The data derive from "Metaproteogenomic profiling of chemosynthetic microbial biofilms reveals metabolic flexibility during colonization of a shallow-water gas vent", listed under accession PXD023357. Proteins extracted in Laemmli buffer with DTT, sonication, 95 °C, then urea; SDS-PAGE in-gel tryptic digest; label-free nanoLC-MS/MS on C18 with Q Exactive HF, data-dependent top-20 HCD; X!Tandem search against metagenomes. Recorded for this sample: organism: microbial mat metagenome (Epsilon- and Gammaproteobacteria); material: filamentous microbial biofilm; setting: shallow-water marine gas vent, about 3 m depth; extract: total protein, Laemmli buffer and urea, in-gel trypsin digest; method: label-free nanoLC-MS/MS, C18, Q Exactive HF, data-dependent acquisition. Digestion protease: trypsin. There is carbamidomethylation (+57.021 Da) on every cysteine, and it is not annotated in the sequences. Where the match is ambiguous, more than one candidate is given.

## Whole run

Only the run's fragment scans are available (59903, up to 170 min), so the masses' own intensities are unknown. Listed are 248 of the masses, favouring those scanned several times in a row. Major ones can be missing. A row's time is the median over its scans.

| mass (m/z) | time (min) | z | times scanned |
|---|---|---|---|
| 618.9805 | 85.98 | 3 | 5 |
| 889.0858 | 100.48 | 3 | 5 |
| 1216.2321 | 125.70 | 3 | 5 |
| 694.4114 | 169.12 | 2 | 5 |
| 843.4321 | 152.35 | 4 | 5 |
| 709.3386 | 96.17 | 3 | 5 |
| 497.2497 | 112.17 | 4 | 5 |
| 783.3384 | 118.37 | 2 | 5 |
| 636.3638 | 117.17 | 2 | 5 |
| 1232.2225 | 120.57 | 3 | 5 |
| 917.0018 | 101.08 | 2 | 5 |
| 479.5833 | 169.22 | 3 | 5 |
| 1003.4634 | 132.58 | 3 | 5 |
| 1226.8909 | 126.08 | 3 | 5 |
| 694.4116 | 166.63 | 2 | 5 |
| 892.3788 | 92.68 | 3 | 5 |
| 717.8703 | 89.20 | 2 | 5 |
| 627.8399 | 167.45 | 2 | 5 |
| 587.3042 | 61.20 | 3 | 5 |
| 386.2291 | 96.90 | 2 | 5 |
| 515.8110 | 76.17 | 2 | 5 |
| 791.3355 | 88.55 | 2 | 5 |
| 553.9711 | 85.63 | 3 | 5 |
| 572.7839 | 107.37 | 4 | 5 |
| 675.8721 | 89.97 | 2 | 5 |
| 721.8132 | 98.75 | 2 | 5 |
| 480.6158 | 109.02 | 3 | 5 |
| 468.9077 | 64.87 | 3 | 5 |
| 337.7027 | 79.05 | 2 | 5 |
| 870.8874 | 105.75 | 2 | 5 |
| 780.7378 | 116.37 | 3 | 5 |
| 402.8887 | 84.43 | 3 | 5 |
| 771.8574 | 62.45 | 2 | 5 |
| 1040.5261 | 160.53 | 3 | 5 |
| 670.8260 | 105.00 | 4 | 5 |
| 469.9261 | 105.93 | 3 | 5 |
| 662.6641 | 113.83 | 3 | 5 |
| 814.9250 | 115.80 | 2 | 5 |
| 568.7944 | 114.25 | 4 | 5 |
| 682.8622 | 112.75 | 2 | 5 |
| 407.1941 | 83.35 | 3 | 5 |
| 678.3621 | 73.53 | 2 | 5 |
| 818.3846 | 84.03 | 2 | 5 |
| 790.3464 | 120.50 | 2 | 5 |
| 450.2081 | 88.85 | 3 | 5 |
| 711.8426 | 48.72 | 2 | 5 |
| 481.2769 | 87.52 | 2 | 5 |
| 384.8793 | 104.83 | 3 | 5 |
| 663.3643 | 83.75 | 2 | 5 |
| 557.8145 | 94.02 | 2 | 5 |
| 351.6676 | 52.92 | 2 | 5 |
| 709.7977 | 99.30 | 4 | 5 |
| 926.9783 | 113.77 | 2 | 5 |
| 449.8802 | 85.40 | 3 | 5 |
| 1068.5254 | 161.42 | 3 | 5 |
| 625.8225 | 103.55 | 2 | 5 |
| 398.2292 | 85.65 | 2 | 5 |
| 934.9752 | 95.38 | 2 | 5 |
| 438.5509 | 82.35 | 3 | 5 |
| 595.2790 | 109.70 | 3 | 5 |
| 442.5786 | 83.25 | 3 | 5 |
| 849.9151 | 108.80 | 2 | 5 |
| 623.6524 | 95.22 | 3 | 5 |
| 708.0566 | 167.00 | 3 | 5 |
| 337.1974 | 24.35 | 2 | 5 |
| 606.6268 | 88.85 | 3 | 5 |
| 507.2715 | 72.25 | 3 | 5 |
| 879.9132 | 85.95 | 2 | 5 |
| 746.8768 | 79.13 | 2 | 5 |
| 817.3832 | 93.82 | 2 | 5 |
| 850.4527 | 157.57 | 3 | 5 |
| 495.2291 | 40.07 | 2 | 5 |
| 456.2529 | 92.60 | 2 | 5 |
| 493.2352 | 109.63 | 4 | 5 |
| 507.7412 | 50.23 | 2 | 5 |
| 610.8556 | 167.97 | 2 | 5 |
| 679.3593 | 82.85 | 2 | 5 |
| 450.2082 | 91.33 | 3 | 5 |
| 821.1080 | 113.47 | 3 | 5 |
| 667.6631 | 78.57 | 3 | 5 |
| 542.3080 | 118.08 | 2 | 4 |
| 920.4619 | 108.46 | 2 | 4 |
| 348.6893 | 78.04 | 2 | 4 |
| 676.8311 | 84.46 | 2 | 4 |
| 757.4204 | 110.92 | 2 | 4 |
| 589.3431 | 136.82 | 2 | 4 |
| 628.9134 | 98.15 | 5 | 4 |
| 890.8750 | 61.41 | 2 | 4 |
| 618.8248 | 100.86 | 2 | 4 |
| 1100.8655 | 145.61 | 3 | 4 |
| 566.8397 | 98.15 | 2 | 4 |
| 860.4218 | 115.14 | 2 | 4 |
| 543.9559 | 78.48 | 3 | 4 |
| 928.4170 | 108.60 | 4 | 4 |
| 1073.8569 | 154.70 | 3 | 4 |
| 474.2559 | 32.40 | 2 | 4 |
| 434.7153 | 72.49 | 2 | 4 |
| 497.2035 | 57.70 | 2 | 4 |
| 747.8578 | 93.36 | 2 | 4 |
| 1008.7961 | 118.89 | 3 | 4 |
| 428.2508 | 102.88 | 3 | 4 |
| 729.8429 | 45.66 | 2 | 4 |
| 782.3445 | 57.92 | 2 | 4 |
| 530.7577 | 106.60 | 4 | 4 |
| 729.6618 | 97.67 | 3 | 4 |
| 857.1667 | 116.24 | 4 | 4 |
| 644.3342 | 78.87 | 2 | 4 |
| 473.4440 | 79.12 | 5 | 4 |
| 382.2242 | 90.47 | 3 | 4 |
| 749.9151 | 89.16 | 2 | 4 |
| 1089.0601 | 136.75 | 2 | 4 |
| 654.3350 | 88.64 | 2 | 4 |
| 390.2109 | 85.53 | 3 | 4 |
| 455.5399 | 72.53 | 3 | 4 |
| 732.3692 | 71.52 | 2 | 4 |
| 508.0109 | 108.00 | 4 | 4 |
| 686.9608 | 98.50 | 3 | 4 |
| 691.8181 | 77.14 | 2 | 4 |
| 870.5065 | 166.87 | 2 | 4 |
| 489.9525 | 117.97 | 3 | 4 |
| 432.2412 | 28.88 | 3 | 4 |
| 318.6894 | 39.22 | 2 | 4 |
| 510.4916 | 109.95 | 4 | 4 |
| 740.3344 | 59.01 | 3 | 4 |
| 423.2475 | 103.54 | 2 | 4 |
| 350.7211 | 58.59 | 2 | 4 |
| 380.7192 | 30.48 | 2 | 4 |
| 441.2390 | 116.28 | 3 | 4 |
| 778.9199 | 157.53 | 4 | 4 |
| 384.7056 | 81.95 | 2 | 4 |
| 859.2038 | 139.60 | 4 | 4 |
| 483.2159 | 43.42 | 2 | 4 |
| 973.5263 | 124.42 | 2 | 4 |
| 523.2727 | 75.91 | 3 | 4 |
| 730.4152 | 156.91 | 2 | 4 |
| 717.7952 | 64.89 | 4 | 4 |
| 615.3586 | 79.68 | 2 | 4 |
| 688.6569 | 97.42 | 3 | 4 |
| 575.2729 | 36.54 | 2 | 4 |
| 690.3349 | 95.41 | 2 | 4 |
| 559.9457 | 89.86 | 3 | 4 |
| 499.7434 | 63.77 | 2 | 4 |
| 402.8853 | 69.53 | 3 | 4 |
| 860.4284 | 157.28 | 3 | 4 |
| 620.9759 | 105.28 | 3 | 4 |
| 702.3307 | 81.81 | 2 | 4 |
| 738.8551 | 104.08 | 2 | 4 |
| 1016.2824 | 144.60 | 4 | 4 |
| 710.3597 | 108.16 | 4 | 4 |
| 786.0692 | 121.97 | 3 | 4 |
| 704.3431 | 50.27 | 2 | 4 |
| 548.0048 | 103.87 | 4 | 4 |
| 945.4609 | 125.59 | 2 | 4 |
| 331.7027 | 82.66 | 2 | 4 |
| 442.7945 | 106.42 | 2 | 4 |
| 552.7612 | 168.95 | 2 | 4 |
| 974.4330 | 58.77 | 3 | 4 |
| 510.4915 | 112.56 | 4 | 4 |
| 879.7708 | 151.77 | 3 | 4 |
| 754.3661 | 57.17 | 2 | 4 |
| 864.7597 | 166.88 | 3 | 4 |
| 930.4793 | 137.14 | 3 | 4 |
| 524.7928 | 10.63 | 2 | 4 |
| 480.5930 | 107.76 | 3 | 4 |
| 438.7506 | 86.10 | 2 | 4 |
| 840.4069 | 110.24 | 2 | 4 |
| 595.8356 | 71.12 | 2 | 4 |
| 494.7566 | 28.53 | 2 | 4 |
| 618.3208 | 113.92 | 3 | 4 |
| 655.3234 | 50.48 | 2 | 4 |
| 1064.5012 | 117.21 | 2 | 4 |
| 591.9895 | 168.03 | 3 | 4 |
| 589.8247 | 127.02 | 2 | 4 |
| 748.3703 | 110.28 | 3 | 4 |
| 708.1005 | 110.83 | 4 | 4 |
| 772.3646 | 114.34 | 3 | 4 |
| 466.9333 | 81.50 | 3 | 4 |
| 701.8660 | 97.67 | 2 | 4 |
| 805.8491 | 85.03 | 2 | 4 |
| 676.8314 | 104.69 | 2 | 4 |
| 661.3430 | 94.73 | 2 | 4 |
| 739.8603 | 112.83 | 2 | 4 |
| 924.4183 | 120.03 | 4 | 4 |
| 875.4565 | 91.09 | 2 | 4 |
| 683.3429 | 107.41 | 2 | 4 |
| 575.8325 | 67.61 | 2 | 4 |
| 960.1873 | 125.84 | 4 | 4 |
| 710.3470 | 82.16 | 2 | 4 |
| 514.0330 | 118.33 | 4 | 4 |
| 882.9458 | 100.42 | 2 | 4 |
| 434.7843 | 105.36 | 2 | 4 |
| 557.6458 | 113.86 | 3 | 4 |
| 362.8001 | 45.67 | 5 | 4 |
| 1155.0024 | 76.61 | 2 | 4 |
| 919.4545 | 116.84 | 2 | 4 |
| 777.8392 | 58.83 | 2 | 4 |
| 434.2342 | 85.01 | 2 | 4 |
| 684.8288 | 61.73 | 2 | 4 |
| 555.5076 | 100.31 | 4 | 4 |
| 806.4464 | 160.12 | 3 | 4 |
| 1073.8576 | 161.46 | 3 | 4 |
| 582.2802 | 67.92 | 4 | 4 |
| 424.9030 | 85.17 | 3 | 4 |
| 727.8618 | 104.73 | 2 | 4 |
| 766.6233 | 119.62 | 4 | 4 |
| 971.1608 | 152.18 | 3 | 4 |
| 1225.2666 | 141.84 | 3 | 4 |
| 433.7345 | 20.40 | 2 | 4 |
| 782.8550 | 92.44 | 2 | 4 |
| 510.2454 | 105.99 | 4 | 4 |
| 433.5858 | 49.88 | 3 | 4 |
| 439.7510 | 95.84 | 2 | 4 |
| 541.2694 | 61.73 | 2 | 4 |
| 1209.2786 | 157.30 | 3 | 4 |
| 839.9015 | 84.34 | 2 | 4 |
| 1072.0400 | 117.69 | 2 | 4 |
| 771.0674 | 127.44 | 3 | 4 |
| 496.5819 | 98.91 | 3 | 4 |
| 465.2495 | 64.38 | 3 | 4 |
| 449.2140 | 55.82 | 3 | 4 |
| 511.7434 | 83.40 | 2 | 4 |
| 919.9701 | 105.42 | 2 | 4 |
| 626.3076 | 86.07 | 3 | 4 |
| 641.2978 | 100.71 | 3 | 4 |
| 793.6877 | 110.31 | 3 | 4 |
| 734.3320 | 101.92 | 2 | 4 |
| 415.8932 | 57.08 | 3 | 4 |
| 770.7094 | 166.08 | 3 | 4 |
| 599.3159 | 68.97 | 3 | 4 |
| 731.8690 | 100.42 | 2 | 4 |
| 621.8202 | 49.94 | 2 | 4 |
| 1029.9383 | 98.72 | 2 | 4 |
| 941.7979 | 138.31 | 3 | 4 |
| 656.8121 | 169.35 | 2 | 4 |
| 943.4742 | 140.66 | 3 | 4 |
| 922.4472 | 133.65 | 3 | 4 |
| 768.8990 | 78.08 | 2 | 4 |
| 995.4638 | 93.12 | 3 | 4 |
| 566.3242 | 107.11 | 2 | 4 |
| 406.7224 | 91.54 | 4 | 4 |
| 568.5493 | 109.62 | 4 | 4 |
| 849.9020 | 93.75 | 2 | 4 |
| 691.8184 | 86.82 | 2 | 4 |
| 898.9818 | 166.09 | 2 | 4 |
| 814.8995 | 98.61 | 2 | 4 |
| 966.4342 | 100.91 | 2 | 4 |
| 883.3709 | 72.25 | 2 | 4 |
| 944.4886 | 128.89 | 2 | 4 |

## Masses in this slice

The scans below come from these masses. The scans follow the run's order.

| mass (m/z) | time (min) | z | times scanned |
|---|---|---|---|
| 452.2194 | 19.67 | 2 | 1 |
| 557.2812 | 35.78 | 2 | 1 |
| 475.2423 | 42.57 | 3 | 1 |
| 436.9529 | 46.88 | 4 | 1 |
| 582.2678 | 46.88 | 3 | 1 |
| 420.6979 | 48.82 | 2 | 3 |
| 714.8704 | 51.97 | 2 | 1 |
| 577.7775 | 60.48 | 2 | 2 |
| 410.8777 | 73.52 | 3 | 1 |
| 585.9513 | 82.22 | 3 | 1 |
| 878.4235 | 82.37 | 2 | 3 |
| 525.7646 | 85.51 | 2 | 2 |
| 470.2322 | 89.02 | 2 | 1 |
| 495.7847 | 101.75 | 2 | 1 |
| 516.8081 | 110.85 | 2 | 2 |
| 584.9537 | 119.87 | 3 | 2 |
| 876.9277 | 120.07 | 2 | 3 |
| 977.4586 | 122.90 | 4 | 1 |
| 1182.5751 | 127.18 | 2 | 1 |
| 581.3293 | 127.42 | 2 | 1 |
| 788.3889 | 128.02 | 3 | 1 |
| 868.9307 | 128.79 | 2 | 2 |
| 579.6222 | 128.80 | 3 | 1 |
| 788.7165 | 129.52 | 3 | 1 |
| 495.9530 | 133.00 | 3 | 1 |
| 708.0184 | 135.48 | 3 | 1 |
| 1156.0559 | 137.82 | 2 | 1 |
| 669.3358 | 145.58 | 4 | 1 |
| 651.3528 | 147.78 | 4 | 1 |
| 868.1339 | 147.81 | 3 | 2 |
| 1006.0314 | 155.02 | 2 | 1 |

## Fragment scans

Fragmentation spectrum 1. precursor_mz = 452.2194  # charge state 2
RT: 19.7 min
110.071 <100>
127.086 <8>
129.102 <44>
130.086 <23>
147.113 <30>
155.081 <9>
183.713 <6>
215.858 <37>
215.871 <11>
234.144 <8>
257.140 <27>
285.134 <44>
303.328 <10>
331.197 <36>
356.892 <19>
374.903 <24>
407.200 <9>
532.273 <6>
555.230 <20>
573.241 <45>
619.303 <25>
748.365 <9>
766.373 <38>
Candidate sequences:
  HFSSNPSK - 0.99
Peak identities: 147.113 [y1+]; 234.144 [y2+]; 331.197 [y3+]; 532.273 [y5+]; 619.303 [y6+]; 766.373 [y7+]; 285.134 [b2+]; 573.241 [b5+]; 129.102 [y1-H2O+]; 130.086 [y1-NH3+]; 748.365 [y7-H2O+]; 555.230 [b5-H2O+]; 257.140 [a2+]; 110.071 [imm(H)]

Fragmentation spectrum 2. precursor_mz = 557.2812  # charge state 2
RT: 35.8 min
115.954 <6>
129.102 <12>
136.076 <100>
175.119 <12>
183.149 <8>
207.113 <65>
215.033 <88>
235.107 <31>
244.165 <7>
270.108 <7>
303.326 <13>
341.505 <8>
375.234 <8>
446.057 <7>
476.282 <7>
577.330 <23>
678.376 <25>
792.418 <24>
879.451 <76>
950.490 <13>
Candidate sequences:
  YASNTTTISR - 0.99
Peak identities: 175.119 [y1+]; 375.234 [y3+]; 476.282 [y4+]; 577.330 [y5+]; 678.376 [y6+]; 792.418 [y7+]; 879.451 [y8+]; 950.490 [y9+]; 235.107 [b2+]; 207.113 [a2+]; 136.076 [imm(Y)]

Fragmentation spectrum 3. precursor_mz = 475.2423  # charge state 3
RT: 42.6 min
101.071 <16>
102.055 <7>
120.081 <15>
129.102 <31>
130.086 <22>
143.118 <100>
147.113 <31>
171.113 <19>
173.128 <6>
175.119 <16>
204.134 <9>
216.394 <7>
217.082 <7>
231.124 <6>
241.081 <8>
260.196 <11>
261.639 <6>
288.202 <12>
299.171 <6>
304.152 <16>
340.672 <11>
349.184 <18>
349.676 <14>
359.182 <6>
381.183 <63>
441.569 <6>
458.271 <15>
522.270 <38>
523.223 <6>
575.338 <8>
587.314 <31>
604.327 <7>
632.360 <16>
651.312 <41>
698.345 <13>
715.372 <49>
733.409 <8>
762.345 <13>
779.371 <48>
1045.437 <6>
Candidate sequences:
  EKHFM(+15.99)TGSEVLK via the M+2 peak - 0.85
Peak identities: 147.113 [y1+]; 260.196 [y2+]; 575.338 [y5+]; 632.360 [y6+]; 733.409 [y7+]; 129.102 [y1-H2O+]; 130.086 [y1-NH3+]; 1045.437 [b9-H2O+]; 523.223 [b9-H2O++]; 102.055 [a1+]; 120.081 [imm(F)]

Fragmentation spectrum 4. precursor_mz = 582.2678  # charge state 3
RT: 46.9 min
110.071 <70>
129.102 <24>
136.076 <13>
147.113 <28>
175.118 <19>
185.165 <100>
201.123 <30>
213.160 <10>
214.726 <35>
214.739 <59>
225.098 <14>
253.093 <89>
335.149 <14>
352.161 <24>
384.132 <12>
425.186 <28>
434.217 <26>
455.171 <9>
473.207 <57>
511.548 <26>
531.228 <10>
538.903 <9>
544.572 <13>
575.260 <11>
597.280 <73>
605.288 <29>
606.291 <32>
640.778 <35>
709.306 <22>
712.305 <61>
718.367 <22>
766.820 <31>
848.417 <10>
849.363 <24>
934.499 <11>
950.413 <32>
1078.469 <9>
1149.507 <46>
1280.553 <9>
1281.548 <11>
Candidate sequences:
  IVDHMAQTHDYVCR - 0.99
Peak identities: 175.118 [y1+]; 335.149 [y2+]; 434.217 [y3+]; 597.280 [y4+]; 712.305 [y5+]; 849.363 [y6+]; 425.186 [y6++]; 950.413 [y7+]; 1078.469 [y8+]; 1149.507 [y9+]; 575.260 [y9++]; 1280.553 [y10+]; 640.778 [y10++]; 709.306 [y11++]; 473.207 [y11+++]; 766.820 [y12++]; 511.548 [y12+++]; 544.572 [y13+++]; 213.160 [b2+]; 531.228 [y8-NH3++]; 185.165 [a2+]; 225.098 [internal-DH-CO]; 253.093 [internal-DH]; 352.161 [internal-VDH]; 384.132 [internal-DHM]; 455.171 [internal-DHMA]; 110.071 [imm(H)]; 136.076 [imm(Y)]; 1281.548 [y10+ isotope]

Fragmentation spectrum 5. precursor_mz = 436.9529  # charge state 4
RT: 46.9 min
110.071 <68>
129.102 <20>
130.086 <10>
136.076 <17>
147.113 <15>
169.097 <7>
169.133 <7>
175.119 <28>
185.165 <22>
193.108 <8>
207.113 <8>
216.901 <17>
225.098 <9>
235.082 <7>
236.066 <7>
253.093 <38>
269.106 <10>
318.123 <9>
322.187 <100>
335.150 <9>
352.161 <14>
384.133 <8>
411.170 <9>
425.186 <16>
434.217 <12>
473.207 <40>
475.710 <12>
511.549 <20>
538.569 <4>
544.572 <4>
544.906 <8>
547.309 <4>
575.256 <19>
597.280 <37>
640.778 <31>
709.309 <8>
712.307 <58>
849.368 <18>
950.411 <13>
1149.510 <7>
Same neutral mass as scan 4, at another charge and at about the same time. The peaks in common include scan 4's y7+, y9+, y9++, y10++, y11++, y11+++, y12+++ and y13+++.
Candidate sequences:
  IVDHMAQTHDYVCR - 0.99
Peak identities: 175.119 [y1+]; 335.150 [y2+]; 434.217 [y3+]; 597.280 [y4+]; 712.307 [y5+]; 849.368 [y6+]; 425.186 [y6++]; 950.411 [y7+]; 475.710 [y7++]; 1149.510 [y9+]; 575.256 [y9++]; 640.778 [y10++]; 709.309 [y11++]; 473.207 [y11+++]; 511.549 [y12+++]; 544.572 [y13+++]; 318.123 [y2-NH3+]; 185.165 [a2+]; 225.098 [internal-DH-CO]; 253.093 [internal-DH]; 269.106 [internal-HM]; 352.161 [internal-VDH]; 384.133 [internal-DHM]; 110.071 [imm(H)]; 136.076 [imm(Y)]; 544.906 [y13+++ isotope]

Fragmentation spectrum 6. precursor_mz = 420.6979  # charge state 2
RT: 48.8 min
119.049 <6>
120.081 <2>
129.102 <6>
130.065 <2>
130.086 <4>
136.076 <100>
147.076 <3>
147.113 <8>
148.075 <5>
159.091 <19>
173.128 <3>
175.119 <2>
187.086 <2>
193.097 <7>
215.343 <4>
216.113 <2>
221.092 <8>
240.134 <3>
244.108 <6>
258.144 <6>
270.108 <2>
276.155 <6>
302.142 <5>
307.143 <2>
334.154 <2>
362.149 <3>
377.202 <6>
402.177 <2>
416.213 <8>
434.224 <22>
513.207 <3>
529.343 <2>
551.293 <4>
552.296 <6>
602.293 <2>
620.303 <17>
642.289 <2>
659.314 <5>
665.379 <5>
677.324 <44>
Candidate sequences:
  YGWGTEK - 0.98
Peak identities: 147.113 [y1+]; 276.155 [y2+]; 377.202 [y3+]; 434.224 [y4+]; 620.303 [y5+]; 677.324 [y6+]; 221.092 [b2+]; 129.102 [y1-H2O+]; 130.086 [y1-NH3+]; 258.144 [y2-H2O+]; 416.213 [y4-H2O+]; 602.293 [y5-H2O+]; 302.142 [y5-NH3++]; 659.314 [y6-H2O+]; 193.097 [a2+]; 216.113 [internal-GW-CO]; 244.108 [internal-GW]; 402.177 [internal-GWGT]; 136.076 [imm(Y)]; 159.091 [imm(W)]

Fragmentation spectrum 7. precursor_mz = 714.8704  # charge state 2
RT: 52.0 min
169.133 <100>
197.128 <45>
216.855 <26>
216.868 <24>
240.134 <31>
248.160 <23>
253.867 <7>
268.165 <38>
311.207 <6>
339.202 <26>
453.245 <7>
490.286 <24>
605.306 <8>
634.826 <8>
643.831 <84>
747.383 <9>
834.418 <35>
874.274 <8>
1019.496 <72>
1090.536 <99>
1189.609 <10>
Candidate sequences:
  AAPVAGQSAADLETK - 0.99
Peak identities: 248.160 [y2+]; 490.286 [y4+]; 747.383 [y7+]; 834.418 [y8+]; 1019.496 [y10+]; 1090.536 [y11+]; 1189.609 [y12+]; 643.831 [y13++]; 240.134 [b3+]; 339.202 [b4+]; 634.826 [y13-H2O++]; 311.207 [a4+]; 169.133 [internal-PV-CO]; 197.128 [internal-PV]; 268.165 [internal-APV]; 453.245 [internal-PVAGQ]

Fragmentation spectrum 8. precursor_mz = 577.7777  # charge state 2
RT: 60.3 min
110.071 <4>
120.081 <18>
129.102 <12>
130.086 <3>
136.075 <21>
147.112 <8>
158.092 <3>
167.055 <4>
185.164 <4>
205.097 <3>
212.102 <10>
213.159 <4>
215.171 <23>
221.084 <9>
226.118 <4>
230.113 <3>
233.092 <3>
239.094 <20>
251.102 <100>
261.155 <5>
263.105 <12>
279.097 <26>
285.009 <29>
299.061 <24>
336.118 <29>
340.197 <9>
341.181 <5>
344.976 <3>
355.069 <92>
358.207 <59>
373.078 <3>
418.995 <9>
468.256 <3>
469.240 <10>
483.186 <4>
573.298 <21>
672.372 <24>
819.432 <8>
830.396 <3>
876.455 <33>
Candidate sequences:
  DYGFVSQPNK - 0.99
Peak identities: 147.112 [y1+]; 261.155 [y2+]; 358.207 [y3+]; 573.298 [y5+]; 672.372 [y6+]; 819.432 [y7+]; 876.455 [y8+]; 279.097 [b2+]; 336.118 [b3+]; 483.186 [b4+]; 129.102 [y1-H2O+]; 130.086 [y1-NH3+]; 340.197 [y3-H2O+]; 341.181 [y3-NH3+]; 468.256 [y4-H2O+]; 469.240 [y4-NH3+]; 251.102 [a2+]; 205.097 [internal-GF]; 212.102 [internal-PN]; 226.118 [internal-QP]; 120.081 [imm(F)]; 136.075 [imm(Y)]

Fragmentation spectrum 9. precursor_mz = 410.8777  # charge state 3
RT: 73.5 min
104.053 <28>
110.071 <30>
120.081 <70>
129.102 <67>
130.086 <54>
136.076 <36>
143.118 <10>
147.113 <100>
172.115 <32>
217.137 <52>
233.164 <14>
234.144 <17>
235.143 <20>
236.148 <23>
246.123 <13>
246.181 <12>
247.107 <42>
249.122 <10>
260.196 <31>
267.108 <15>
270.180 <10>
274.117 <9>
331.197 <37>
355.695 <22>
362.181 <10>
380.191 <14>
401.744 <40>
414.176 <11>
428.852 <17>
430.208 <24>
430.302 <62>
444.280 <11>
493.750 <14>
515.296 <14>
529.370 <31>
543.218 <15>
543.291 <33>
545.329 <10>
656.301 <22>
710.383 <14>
Candidate sequences:
  MIFEHEIPSK - 0.99
Peak identities: 147.113 [y1+]; 234.144 [y2+]; 331.197 [y3+]; 444.280 [y4+]; 710.383 [y6+]; 355.695 [y6++]; 493.750 [y8++]; 129.102 [y1-H2O+]; 130.086 [y1-NH3+]; 217.137 [a2+]; 267.108 [internal-EH]; 362.181 [internal-HEI-H2O]; 380.191 [internal-HEI]; 414.176 [internal-FEH]; 543.218 [internal-FEHE]; 104.053 [imm(M)]; 110.071 [imm(H)]; 120.081 [imm(F)]

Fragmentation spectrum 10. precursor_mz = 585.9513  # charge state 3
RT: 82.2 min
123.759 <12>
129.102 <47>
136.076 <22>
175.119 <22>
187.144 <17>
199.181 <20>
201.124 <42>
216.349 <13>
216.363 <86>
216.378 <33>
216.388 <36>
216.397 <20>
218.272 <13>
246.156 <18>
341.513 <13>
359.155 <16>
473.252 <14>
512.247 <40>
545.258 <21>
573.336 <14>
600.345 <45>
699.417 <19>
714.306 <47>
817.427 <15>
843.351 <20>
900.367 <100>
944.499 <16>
Candidate sequences:
  TTDGAVVIVGESDSYSR - 0.90
Peak identities: 175.119 [y1+]; 512.247 [y4+]; 714.306 [y6+]; 843.351 [y7+]; 900.367 [y8+]; 545.258 [b6+]; 136.076 [imm(Y)]

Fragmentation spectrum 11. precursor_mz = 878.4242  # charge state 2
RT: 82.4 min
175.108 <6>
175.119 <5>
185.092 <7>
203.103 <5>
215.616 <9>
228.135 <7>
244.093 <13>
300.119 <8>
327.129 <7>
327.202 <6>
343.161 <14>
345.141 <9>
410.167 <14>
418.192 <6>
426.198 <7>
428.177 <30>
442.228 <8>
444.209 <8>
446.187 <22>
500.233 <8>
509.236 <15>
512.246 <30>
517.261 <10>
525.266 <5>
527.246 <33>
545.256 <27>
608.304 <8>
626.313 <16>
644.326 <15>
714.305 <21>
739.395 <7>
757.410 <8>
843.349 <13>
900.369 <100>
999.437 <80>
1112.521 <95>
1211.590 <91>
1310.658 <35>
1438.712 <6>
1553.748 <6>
Same neutral mass as scan 10, in a different charge state and at about the same time. Recurring here: that scan's b6+, y1+, y4+, y6+, y7+ and y8+.
Candidate sequences:
  TTDGAVVIVGESDSYSR - 0.99
Peak identities: 175.119 [y1+]; 512.246 [y4+]; 714.305 [y6+]; 843.349 [y7+]; 900.369 [y8+]; 999.437 [y9+]; 1112.521 [y10+]; 1211.590 [y11+]; 1310.658 [y12+]; 1438.712 [y14+]; 1553.748 [y15+]; 203.103 [b2+]; 446.187 [b5+]; 545.256 [b6+]; 644.326 [b7+]; 757.410 [b8+]; 185.092 [b2-H2O+]; 300.119 [b3-H2O+]; 428.177 [b5-H2O+]; 527.246 [b6-H2O+]; 626.313 [b7-H2O+]; 739.395 [b8-H2O+]; 175.108 [a2+]; 418.192 [a5+]; 517.261 [a6+]; 228.135 [internal-GAV]; 244.093 [internal-DGA]; 327.202 [internal-GAVV]; 343.161 [internal-DGAV]; 345.141 [internal-TDGA]

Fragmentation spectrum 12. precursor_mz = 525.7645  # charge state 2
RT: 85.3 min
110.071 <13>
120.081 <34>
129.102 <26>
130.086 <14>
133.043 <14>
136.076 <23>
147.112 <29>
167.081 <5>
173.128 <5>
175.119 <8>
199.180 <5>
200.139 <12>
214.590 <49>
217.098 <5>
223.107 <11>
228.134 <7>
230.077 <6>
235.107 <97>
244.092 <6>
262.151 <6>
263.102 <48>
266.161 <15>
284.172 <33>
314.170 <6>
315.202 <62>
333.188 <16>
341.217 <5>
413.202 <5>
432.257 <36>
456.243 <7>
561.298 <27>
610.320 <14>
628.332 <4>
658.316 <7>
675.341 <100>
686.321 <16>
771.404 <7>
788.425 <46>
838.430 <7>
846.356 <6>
Candidate sequences:
  DFINEVASR - 0.99
Peak identities: 175.119 [y1+]; 262.151 [y2+]; 333.188 [y3+]; 432.257 [y4+]; 561.298 [y5+]; 675.341 [y6+]; 788.425 [y7+]; 263.102 [b2+]; 658.316 [y6-NH3+]; 771.404 [y7-NH3+]; 235.107 [a2+]; 200.139 [internal-IN-CO]; 228.134 [internal-IN]; 244.092 [internal-NE]; 456.243 [internal-INEV]; 120.081 [imm(F)]

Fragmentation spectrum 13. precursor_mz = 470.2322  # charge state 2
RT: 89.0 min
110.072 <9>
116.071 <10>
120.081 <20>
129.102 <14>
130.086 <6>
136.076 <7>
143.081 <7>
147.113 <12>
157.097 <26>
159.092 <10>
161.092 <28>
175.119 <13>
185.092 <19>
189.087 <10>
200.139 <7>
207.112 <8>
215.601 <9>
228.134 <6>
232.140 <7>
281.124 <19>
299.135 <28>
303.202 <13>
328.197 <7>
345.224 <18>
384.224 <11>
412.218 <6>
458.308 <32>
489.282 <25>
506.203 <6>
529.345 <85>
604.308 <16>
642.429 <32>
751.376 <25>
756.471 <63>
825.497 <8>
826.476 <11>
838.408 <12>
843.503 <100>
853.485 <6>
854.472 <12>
Candidate sequences:
  TSFDWGVK - 0.99
Peak identities: 147.113 [y1+]; 303.202 [y3+]; 489.282 [y4+]; 604.308 [y5+]; 751.376 [y6+]; 838.408 [y7+]; 189.087 [b2+]; 129.102 [y1-H2O+]; 130.086 [y1-NH3+]; 161.092 [a2+]; 506.203 [internal-FDWG]; 120.081 [imm(F)]; 159.092 [imm(W)]

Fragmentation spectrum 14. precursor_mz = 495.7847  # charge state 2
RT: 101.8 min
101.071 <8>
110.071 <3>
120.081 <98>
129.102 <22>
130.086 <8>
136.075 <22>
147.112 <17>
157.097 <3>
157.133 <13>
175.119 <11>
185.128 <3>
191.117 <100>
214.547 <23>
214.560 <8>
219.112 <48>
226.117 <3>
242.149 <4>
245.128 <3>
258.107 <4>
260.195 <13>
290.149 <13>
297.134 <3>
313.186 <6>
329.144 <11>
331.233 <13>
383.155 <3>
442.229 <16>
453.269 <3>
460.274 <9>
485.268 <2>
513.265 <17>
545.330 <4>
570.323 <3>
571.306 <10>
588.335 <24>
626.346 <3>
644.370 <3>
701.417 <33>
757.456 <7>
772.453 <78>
Candidate sequences:
  AFAIQEALK - 0.75
  AFAIQEAIK - 0.25
Mass alone cannot separate the I and L versions.
Peak identities (best match): 147.112 [y1+]; 260.195 [y2+]; 331.233 [y3+]; 460.274 [y4+]; 588.335 [y5+]; 701.417 [y6+]; 772.453 [y7+]; 219.112 [b2+]; 290.149 [b3+]; 129.102 [y1-H2O+]; 130.086 [y1-NH3+]; 570.323 [y5-H2O+]; 571.306 [y5-NH3+]; 191.117 [a2+]; 157.133 [internal-AI-CO]; 185.128 [internal-AI]; 242.149 [internal-IQ]; 258.107 [internal-QE]; 313.186 [internal-AIQ]; 329.144 [internal-QEA]; 442.229 [internal-AIQE]; 101.071 [imm(Q)]; 120.081 [imm(F)]

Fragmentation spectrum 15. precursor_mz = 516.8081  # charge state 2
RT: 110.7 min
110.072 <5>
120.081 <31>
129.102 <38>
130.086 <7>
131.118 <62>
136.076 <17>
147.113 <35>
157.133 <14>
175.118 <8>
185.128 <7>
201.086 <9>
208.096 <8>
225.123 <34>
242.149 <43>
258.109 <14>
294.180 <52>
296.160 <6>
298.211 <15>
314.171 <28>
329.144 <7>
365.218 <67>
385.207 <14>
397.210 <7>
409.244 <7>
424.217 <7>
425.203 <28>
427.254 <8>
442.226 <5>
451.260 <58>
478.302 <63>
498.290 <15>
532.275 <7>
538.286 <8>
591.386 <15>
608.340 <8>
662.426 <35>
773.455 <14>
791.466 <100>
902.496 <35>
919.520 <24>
Candidate sequences:
  IQEAILAFK - 0.99
Peak identities: 147.113 [y1+]; 294.180 [y2+]; 365.218 [y3+]; 478.302 [y4+]; 591.386 [y5+]; 662.426 [y6+]; 791.466 [y7+]; 919.520 [y8+]; 242.149 [b2+]; 442.226 [b4+]; 129.102 [y1-H2O+]; 130.086 [y1-NH3+]; 773.455 [y7-H2O+]; 902.496 [y8-NH3+]; 451.260 [y8-H2O++]; 225.123 [b2-NH3+]; 424.217 [b4-H2O+]; 425.203 [b4-NH3+]; 538.286 [b5-NH3+]; 157.133 [internal-AI-CO]; 185.128 [internal-AI]; 201.086 [internal-EA]; 258.109 [internal-QE]; 296.160 [internal-EAI-H2O]; 298.211 [internal-AIL]; 314.171 [internal-EAI]; 329.144 [internal-QEA]; 427.254 [internal-EAIL]; 120.081 [imm(F)]

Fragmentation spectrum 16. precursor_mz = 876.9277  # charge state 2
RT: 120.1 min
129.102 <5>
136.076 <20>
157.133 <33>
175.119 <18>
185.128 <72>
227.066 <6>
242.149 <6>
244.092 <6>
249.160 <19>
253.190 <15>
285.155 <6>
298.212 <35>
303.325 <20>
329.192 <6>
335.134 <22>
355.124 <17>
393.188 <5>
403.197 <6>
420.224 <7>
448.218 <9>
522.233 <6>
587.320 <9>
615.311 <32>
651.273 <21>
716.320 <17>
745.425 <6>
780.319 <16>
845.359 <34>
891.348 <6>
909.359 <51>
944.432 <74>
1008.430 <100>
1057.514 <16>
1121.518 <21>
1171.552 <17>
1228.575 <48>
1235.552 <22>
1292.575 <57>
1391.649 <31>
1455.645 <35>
Candidate sequences:
  ALLYGNIVEEEEAM(+15.99)R - 0.99
Peak identities: 175.119 [y1+]; 393.188 [y3+]; 522.233 [y4+]; 651.273 [y5+]; 780.319 [y6+]; 909.359 [y7+]; 1008.430 [y8+]; 1121.518 [y9+]; 1235.552 [y10+]; 1292.575 [y11+]; 1455.645 [y12+]; 185.128 [b2+]; 298.212 [b3+]; 745.425 [b7+]; 329.192 [y3-CH4SO+]; 716.320 [y6-CH4SO+]; 845.359 [y7-CH4SO+]; 891.348 [y7-H2O+]; 944.432 [y8-CH4SO+]; 1057.514 [y9-CH4SO+]; 1171.552 [y10-CH4SO+]; 1228.575 [y11-CH4SO+]; 1391.649 [y12-CH4SO+]; 615.311 [b6-NH3+]; 157.133 [a2+]; 285.155 [internal-GNI]; 335.134 [internal-YGN]; 448.218 [internal-LYGN]; 136.076 [imm(Y)]

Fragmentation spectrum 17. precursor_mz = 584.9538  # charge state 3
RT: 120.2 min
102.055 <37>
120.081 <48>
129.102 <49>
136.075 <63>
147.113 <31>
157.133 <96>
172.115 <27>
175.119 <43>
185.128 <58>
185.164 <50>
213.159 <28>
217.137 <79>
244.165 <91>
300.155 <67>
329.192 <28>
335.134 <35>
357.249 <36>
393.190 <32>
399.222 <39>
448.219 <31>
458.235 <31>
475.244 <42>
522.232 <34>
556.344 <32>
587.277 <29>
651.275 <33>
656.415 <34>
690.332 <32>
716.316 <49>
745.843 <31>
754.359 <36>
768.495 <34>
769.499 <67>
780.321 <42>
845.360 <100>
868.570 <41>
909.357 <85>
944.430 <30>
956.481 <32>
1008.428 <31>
Same neutral mass as scan 16, at another charge and at about the same time. The peaks in common include scan 16's b2+, y1+, y3+, y4+, y5+, y6+, y7+ and y8+.
Candidate sequences:
  ALLYGNIVEEEEAM(+15.99)R - 0.99
Peak identities: 175.119 [y1+]; 393.190 [y3+]; 522.232 [y4+]; 651.275 [y5+]; 780.321 [y6+]; 909.357 [y7+]; 1008.428 [y8+]; 185.128 [b2+]; 329.192 [y3-CH4SO+]; 458.235 [y4-CH4SO+]; 587.277 [y5-CH4SO+]; 716.316 [y6-CH4SO+]; 845.360 [y7-CH4SO+]; 944.430 [y8-CH4SO+]; 157.133 [a2+]; 335.134 [internal-YGN]; 448.219 [internal-LYGN]; 102.055 [imm(E)]; 136.075 [imm(Y)]
Apparently also in the isolation window: ADIVIVGVGVPK, 2+, precursor 583.86. Ions: 147.113 [y1+]; 244.165 [y2+]; 300.155 [b3+]; 399.222 [b4+]; 556.344 [y6+]; 768.495 [y8+]

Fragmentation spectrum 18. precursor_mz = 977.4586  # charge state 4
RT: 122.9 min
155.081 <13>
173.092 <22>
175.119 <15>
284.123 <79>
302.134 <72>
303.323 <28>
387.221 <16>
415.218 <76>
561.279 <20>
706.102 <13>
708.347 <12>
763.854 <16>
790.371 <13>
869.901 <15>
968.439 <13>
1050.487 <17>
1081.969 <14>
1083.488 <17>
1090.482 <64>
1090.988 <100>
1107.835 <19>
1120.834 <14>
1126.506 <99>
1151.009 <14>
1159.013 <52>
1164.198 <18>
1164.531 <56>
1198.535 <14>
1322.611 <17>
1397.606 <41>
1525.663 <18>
Candidate sequences:
  ATEILGGDFTKEN(+0.98)LVHPNDDVNKGQSSNDTFPTGMR via the M+1 peak - 0.55
  ATELLGGDFTKENLVHPNDDVNKGQSSNDTFPTGMR via the M+2 peak - 0.30
Peak identities (best match): 175.119 [y1+]; 561.279 [y5+]; 708.347 [y6+]; 1397.606 [y13+]; 869.901 [y16++]; 1090.482 [y20++]; 1159.013 [y21++]; 1322.611 [y24++]; 1050.487 [y28+++]; 1107.835 [y30+++]; 1164.531 [y32+++]; 173.092 [b2+]; 302.134 [b3+]; 415.218 [b4+]; 1081.969 [y20-NH3++]; 155.081 [b2-H2O+]; 284.123 [b3-H2O+]; 387.221 [a4+]; 1090.988 [y20++ isotope]

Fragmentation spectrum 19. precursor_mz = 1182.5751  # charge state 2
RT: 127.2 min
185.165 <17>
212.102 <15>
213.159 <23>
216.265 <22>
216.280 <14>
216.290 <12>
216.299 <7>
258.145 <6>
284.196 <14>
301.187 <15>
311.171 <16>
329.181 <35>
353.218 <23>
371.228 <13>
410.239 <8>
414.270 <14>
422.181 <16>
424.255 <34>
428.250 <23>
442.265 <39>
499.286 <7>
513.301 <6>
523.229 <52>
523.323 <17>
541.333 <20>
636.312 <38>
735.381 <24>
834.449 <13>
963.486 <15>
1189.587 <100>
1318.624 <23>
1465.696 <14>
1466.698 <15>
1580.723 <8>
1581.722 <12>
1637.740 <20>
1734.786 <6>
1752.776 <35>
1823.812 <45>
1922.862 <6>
Candidate sequences:
  VIASAVAN(+0.98)GDFEPEEVVITSCR - 0.99
Peak identities: 422.181 [y3+]; 523.229 [y4+]; 636.312 [y5+]; 735.381 [y6+]; 834.449 [y7+]; 963.486 [y8+]; 1189.587 [y10+]; 1318.624 [y11+]; 1465.696 [y12+]; 1580.723 [y13+]; 1637.740 [y14+]; 1752.776 [y15+]; 1823.812 [y16+]; 1922.862 [y17+]; 213.159 [b2+]; 284.196 [b3+]; 371.228 [b4+]; 442.265 [b5+]; 541.333 [b6+]; 353.218 [b4-H2O+]; 424.255 [b5-H2O+]; 523.323 [b6-H2O+]; 185.165 [a2+]; 414.270 [a5+]; 258.145 [internal-SAV]; 329.181 [internal-ASAV]; 1466.698 [y12+ isotope]; 1581.722 [y13+ isotope]

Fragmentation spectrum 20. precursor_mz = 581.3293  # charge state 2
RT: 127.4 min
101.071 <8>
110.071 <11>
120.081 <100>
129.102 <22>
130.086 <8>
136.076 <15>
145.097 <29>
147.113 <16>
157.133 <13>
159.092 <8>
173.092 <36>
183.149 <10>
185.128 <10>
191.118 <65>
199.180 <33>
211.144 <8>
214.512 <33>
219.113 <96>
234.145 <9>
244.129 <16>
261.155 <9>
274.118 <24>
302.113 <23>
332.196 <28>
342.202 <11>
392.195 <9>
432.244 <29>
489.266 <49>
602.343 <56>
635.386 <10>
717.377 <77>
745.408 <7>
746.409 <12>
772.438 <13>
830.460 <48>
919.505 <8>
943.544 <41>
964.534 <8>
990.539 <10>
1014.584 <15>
Candidate sequences:
  FALIDLGPTSK - 0.99
Peak identities: 147.113 [y1+]; 234.145 [y2+]; 432.244 [y4+]; 489.266 [y5+]; 717.377 [y7+]; 830.460 [y8+]; 943.544 [y9+]; 1014.584 [y10+]; 219.113 [b2+]; 332.196 [b3+]; 129.102 [y1-H2O+]; 130.086 [y1-NH3+]; 191.118 [a2+]; 157.133 [internal-AL-CO]; 185.128 [internal-AL]; 342.202 [internal-LID]; 120.081 [imm(F)]

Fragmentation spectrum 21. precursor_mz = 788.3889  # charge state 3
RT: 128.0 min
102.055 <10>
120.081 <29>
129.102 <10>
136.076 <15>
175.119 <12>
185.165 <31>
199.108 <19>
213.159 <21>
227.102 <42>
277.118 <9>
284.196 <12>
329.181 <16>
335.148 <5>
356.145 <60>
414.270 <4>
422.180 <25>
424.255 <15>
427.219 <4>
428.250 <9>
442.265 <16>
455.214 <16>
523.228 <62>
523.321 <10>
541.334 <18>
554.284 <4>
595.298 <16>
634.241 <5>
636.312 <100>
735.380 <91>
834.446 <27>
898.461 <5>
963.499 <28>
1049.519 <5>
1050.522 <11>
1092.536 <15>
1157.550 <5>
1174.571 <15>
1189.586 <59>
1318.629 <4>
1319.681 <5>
Relative to scan 19, the neutral mass is about 0.99 Da lighter. The peaks in common include scan 19's y3+, y4+, y5+, y6+, y7+, y8+, y10+ and y11+.
Candidate sequences:
  VIASAVANGDFEPEEVVITSCR - 0.99
Peak identities: 175.119 [y1+]; 335.148 [y2+]; 422.180 [y3+]; 523.228 [y4+]; 636.312 [y5+]; 735.380 [y6+]; 834.446 [y7+]; 963.499 [y8+]; 1092.536 [y9+]; 1189.586 [y10+]; 595.298 [y10++]; 1318.629 [y11+]; 213.159 [b2+]; 284.196 [b3+]; 442.265 [b5+]; 541.334 [b6+]; 898.461 [b10+]; 1174.571 [b12+]; 424.255 [b5-H2O+]; 523.321 [b6-H2O+]; 1157.550 [b12-NH3+]; 185.165 [a2+]; 414.270 [a5+]; 199.108 [internal-EP-CO]; 227.102 [internal-EP]; 277.118 [internal-FE]; 329.181 [internal-ASAV]; 356.145 [internal-EPE]; 455.214 [internal-PEEV]; 554.284 [internal-PEEVV]; 102.055 [imm(E)]; 120.081 [imm(F)]

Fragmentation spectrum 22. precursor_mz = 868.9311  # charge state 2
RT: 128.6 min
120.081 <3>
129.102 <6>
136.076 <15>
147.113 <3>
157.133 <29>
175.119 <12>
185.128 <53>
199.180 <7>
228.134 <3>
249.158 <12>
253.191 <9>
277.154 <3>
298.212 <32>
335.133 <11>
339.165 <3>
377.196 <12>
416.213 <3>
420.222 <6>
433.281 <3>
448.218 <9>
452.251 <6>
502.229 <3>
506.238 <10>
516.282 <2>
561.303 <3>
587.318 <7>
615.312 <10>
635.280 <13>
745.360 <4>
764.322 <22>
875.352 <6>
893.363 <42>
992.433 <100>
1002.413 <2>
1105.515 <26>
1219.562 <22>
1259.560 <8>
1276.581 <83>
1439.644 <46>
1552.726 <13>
Against scan 17, the neutral mass is about 15.99 Da lighter. Recurring here: that scan's b2+ and y1+. Shifted by that mass: scan 17's y3+ to 377.196, y4+ to 506.238, y5+ to 635.280, y6+ to 764.322, y7+ to 893.363.
Candidate sequences:
  ALLYGNIVEEEEAMR - 0.99
Peak identities: 175.119 [y1+]; 377.196 [y3+]; 506.238 [y4+]; 635.280 [y5+]; 764.322 [y6+]; 893.363 [y7+]; 992.433 [y8+]; 1105.515 [y9+]; 1219.562 [y10+]; 1276.581 [y11+]; 1439.644 [y12+]; 1552.726 [y13+]; 185.128 [b2+]; 298.212 [b3+]; 875.352 [y7-H2O+]; 1259.560 [y11-NH3+]; 615.312 [b6-NH3+]; 157.133 [a2+]; 228.134 [internal-NI]; 249.158 [internal-LY-CO]; 277.154 [internal-LY]; 335.133 [internal-YGN]; 448.218 [internal-LYGN]; 136.076 [imm(Y)]

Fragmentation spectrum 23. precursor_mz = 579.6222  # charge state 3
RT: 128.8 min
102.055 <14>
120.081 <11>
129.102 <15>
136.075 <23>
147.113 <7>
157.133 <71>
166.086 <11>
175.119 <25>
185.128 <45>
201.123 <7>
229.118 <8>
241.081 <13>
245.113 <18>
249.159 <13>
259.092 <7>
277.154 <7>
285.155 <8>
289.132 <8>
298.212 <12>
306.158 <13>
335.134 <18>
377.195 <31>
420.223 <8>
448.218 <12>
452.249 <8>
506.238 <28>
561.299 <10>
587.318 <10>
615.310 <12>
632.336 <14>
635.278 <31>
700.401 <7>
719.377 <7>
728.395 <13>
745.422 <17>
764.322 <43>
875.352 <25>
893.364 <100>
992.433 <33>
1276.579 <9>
Same neutral mass as scan 22, in a different charge state and at about the same time. Shared peaks include scan 22's y1+, y3+, y4+, y5+, y6+, y7+, y8+ and y11+.
Candidate sequences:
  ALLYGNIVEEEEAMR - 0.99
Peak identities: 175.119 [y1+]; 306.158 [y2+]; 377.195 [y3+]; 506.238 [y4+]; 635.278 [y5+]; 764.322 [y6+]; 893.364 [y7+]; 992.433 [y8+]; 1276.579 [y11+]; 185.128 [b2+]; 298.212 [b3+]; 632.336 [b6+]; 745.422 [b7+]; 289.132 [y2-NH3+]; 875.352 [y7-H2O+]; 615.310 [b6-NH3+]; 728.395 [b7-NH3+]; 157.133 [a2+]; 201.123 [internal-VE-CO]; 229.118 [internal-VE]; 241.081 [internal-EE-H2O]; 249.159 [internal-LY-CO]; 259.092 [internal-EE]; 277.154 [internal-LY]; 285.155 [internal-GNI]; 335.134 [internal-YGN]; 448.218 [internal-LYGN]; 102.055 [imm(E)]; 136.075 [imm(Y)]

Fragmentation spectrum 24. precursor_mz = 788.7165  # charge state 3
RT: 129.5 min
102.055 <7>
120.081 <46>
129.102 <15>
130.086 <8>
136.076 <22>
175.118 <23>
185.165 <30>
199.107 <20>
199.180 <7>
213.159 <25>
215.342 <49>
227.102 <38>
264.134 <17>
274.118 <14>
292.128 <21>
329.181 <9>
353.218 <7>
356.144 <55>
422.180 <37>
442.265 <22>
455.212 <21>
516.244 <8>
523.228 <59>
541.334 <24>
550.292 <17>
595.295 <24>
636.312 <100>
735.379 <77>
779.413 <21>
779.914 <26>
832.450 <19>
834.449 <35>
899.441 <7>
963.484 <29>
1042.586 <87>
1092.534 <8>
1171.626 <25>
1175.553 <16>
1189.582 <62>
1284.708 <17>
The same neutral mass as scan 19, in a different charge state, but 2 min later. Shared peaks include that scan's b6+, y3+, y4+, y5+, y6+, y7+, y8+ and y10+.
Candidate sequences:
  VIASAVAN(+0.98)GDFEPEEVVITSCR - 0.90
Peak identities: 175.118 [y1+]; 422.180 [y3+]; 523.228 [y4+]; 636.312 [y5+]; 735.379 [y6+]; 834.449 [y7+]; 963.484 [y8+]; 1092.534 [y9+]; 1189.582 [y10+]; 595.295 [y10++]; 213.159 [b2+]; 442.265 [b5+]; 541.334 [b6+]; 899.441 [b10+]; 1175.553 [b12+]; 353.218 [b4-H2O+]; 185.165 [a2+]; 199.107 [internal-EP-CO]; 227.102 [internal-EP]; 329.181 [internal-ASAV]; 356.144 [internal-EPE]; 455.212 [internal-PEEV]; 102.055 [imm(E)]; 120.081 [imm(F)]

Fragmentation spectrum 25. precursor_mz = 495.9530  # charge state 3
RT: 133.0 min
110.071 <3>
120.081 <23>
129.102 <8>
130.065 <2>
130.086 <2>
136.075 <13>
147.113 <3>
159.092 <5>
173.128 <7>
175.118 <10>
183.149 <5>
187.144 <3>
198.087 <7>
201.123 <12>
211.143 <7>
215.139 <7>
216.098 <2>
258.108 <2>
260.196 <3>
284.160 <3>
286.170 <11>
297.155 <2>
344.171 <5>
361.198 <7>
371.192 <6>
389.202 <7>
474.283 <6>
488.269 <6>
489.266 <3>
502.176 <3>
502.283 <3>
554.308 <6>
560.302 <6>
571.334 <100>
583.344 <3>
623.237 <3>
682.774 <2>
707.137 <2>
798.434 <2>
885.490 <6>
Candidate sequences:
  ISSTLVNTVPLWR - 0.99
Peak identities: 175.118 [y1+]; 361.198 [y2+]; 474.283 [y3+]; 571.334 [y4+]; 286.170 [y4++]; 885.490 [y7+]; 201.123 [b2+]; 389.202 [b4+]; 502.283 [b5+]; 344.171 [y2-NH3+]; 554.308 [y4-NH3+]; 371.192 [b4-H2O+]; 583.344 [b6-H2O+]; 798.434 [b8-H2O+]; 173.128 [a2+]; 183.149 [internal-PL-CO]; 187.144 [internal-TL-CO]; 198.087 [internal-NT-H2O]; 211.143 [internal-PL]; 215.139 [internal-TL]; 216.098 [internal-NT]; 159.092 [imm(W)]

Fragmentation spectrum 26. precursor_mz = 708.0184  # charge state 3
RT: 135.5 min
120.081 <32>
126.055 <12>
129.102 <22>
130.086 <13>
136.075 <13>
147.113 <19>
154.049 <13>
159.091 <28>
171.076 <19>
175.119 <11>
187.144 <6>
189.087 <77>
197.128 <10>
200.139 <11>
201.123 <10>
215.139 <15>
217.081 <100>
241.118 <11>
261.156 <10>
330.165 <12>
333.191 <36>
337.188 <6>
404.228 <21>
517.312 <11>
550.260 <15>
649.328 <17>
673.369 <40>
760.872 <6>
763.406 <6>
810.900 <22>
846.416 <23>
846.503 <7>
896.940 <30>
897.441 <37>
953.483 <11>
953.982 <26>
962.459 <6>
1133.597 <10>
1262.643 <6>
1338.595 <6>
Candidate sequences:
  SELTATEQEMKDLEIAWK - 0.99
Peak identities: 147.113 [y1+]; 333.191 [y2+]; 404.228 [y3+]; 517.312 [y4+]; 1133.597 [y9+]; 1262.643 [y10+]; 810.900 [y13++]; 846.416 [y14++]; 896.940 [y15++]; 953.483 [y16++]; 217.081 [b2+]; 330.165 [b3+]; 129.102 [y1-H2O+]; 130.086 [y1-NH3+]; 189.087 [a2+]; 187.144 [internal-LT-CO]; 197.128 [internal-LT-H2O]; 215.139 [internal-LT]; 159.091 [imm(W)]; 897.441 [y15++ isotope]

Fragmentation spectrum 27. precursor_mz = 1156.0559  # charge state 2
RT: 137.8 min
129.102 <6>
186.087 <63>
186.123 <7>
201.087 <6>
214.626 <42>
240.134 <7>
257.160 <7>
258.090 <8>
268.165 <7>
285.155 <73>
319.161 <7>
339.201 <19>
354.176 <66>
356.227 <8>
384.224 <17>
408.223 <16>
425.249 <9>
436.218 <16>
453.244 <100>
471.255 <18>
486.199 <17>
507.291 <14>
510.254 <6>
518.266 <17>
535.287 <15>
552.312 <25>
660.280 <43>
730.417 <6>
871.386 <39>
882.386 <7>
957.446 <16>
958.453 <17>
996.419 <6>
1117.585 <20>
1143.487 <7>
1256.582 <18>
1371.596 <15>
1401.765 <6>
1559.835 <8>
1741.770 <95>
Candidate sequences:
  ANVVSVPCLDLFNEQDAEYK - 0.90
Peak identities: 510.254 [y4+]; 882.386 [y7+]; 996.419 [y8+]; 1143.487 [y9+]; 1256.582 [y10+]; 1371.596 [y11+]; 1741.770 [y14+]; 871.386 [y14++]; 186.087 [b2+]; 285.155 [b3+]; 384.224 [b4+]; 471.255 [b5+]; 129.102 [y1-H2O+]; 453.244 [b5-H2O+]; 552.312 [b6-H2O+]; 257.160 [a3+]; 356.227 [a4+]; 201.087 [internal-AE]; 258.090 [internal-PC]; 486.199 [internal-PCLD]

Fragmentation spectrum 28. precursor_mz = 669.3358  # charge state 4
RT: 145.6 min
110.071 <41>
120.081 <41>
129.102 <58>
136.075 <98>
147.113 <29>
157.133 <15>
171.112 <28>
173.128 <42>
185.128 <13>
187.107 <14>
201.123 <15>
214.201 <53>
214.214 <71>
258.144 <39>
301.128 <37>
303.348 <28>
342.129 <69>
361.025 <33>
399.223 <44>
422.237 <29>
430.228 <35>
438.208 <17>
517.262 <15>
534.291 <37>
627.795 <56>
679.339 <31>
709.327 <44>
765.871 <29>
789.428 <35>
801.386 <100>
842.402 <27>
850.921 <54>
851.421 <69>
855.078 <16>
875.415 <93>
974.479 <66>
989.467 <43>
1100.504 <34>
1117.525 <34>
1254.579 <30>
Candidate sequences:
  YKELPEDVVALYHQFYEQFQK - 0.99
Peak identities: 147.113 [y1+]; 422.237 [y3+]; 679.339 [y5+]; 842.402 [y6+]; 989.467 [y7+]; 1117.525 [y8+]; 1254.579 [y9+]; 627.795 [y9++]; 709.327 [y10++]; 765.871 [y11++]; 801.386 [y12++]; 850.921 [y13++]; 534.291 [b4+]; 875.415 [b7+]; 438.208 [b7++]; 974.479 [b8+]; 129.102 [y1-H2O+]; 258.144 [y2-NH3+]; 1100.504 [y8-NH3+]; 517.262 [b4-NH3+]; 157.133 [internal-AL-CO]; 171.112 [internal-VA]; 185.128 [internal-AL]; 301.128 [internal-YH]; 342.129 [internal-PED]; 110.071 [imm(H)]; 120.081 [imm(F)]; 136.075 [imm(Y)]; 851.421 [y13++ isotope]

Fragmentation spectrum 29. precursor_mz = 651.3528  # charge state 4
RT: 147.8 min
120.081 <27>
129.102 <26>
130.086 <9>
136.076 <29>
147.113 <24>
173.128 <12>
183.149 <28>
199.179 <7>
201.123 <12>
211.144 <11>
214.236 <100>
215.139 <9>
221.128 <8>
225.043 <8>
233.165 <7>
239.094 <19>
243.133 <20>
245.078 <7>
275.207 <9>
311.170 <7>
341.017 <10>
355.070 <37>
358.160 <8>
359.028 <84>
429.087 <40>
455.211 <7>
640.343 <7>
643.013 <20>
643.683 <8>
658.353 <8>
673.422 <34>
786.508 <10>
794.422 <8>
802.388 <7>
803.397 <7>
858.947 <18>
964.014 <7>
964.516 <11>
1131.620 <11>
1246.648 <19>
Candidate sequences:
  FTTVAGVPIEDLLDSEEIGEIVKK - 0.90
Peak identities: 147.113 [y1+]; 275.207 [y2+]; 673.422 [y6+]; 786.508 [y7+]; 1131.620 [y10+]; 1246.648 [y11+]; 794.422 [y14++]; 858.947 [y15++]; 964.014 [y17++]; 643.013 [y17+++]; 129.102 [y1-H2O+]; 130.086 [y1-NH3+]; 658.353 [b7-H2O+]; 221.128 [a2+]; 358.160 [internal-IED]; 455.211 [internal-PIED]; 120.081 [imm(F)]; 964.516 [y17++ isotope]

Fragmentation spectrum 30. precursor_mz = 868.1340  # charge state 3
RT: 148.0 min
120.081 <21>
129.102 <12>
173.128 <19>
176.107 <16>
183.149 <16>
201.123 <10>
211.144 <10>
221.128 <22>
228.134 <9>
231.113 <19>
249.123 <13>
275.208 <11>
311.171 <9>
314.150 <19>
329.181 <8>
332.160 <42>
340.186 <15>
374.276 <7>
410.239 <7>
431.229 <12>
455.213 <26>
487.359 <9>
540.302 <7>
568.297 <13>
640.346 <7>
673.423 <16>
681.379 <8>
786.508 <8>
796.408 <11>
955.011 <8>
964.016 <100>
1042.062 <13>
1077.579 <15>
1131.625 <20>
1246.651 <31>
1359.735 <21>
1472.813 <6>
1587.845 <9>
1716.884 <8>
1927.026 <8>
Same neutral mass as scan 29, at another charge and at about the same time. Recurring here: that scan's y2+, y6+, y7+, y10+, y11+ and y17++.
Candidate sequences:
  FTTVAGVPIEDLLDSEEIGEIVKK - 0.99
Peak identities: 275.208 [y2+]; 374.276 [y3+]; 487.359 [y4+]; 673.423 [y6+]; 786.508 [y7+]; 1131.625 [y10+]; 1246.651 [y11+]; 1359.735 [y12+]; 1472.813 [y13+]; 1587.845 [y14+]; 1716.884 [y15+]; 1927.026 [y17+]; 964.016 [y17++]; 1042.062 [y19++]; 1077.579 [y20++]; 249.123 [b2+]; 129.102 [y1-H2O+]; 955.011 [y17-H2O++]; 231.113 [b2-H2O+]; 332.160 [b3-H2O+]; 431.229 [b4-H2O+]; 221.128 [a2+]; 173.128 [internal-TV-CO]; 183.149 [internal-PI-CO]; 201.123 [internal-TV]; 211.144 [internal-PI]; 228.134 [internal-VAG]; 329.181 [internal-TVAG]; 340.186 [internal-PIE]; 455.213 [internal-PIED]; 568.297 [internal-PIEDL]; 681.379 [internal-PIEDLL]; 120.081 [imm(F)]

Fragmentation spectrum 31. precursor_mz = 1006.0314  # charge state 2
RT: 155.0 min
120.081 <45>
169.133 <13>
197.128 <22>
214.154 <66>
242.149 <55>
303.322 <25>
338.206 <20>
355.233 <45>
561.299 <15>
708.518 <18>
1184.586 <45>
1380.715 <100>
Candidate sequences:
  QILFEPVFAEYIQAASGK - 0.90
Peak identities: 561.299 [y6+]; 1184.586 [y11+]; 1380.715 [y13+]; 242.149 [b2+]; 355.233 [b3+]; 338.206 [b3-NH3+]; 214.154 [a2+]; 169.133 [internal-PV-CO]; 197.128 [internal-PV]; 120.081 [imm(F)]

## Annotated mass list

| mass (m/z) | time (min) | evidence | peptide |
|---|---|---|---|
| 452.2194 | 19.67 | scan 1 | HFSSNPSK |
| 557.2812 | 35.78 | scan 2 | YASNTTTISR |
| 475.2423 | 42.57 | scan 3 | EKHFM(+15.99)TGSEVLK via the M+2 peak |
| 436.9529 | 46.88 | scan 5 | IVDHMAQTHDYVCR |
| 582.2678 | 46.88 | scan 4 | IVDHMAQTHDYVCR |
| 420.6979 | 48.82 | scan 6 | YGWGTEK |
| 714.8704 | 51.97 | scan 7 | AAPVAGQSAADLETK |
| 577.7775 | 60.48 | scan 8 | DYGFVSQPNK |
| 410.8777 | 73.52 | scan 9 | MIFEHEIPSK |
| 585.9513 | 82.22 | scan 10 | TTDGAVVIVGESDSYSR |
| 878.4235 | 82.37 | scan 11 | TTDGAVVIVGESDSYSR |
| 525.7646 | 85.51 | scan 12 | DFINEVASR |
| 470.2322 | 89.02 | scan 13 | TSFDWGVK |
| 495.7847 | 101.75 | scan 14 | AFAIQEALK (I or L uncertain) |
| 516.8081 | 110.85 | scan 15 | IQEAILAFK |
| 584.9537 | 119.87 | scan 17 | ALLYGNIVEEEEAM(+15.99)R |
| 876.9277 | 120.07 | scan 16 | ALLYGNIVEEEEAM(+15.99)R |
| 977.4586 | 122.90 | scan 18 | ATEILGGDFTKEN(+0.98)LVHPNDDVNKGQSSNDTFPTGMR via the M+1 peak (uncertain) |
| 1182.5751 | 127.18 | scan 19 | VIASAVAN(+0.98)GDFEPEEVVITSCR |
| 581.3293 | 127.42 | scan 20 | FALIDLGPTSK |
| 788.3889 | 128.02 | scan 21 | VIASAVANGDFEPEEVVITSCR |
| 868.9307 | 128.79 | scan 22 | ALLYGNIVEEEEAMR |
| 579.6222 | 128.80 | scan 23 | ALLYGNIVEEEEAMR |
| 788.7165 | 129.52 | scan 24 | VIASAVAN(+0.98)GDFEPEEVVITSCR |
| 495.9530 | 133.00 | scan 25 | ISSTLVNTVPLWR |
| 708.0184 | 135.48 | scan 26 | SELTATEQEMKDLEIAWK |
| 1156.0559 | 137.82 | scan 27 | ANVVSVPCLDLFNEQDAEYK |
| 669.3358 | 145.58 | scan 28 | YKELPEDVVALYHQFYEQFQK |
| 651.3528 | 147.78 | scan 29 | FTTVAGVPIEDLLDSEEIGEIVKK |
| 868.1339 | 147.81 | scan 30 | FTTVAGVPIEDLLDSEEIGEIVKK |
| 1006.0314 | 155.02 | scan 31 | QILFEPVFAEYIQAASGK |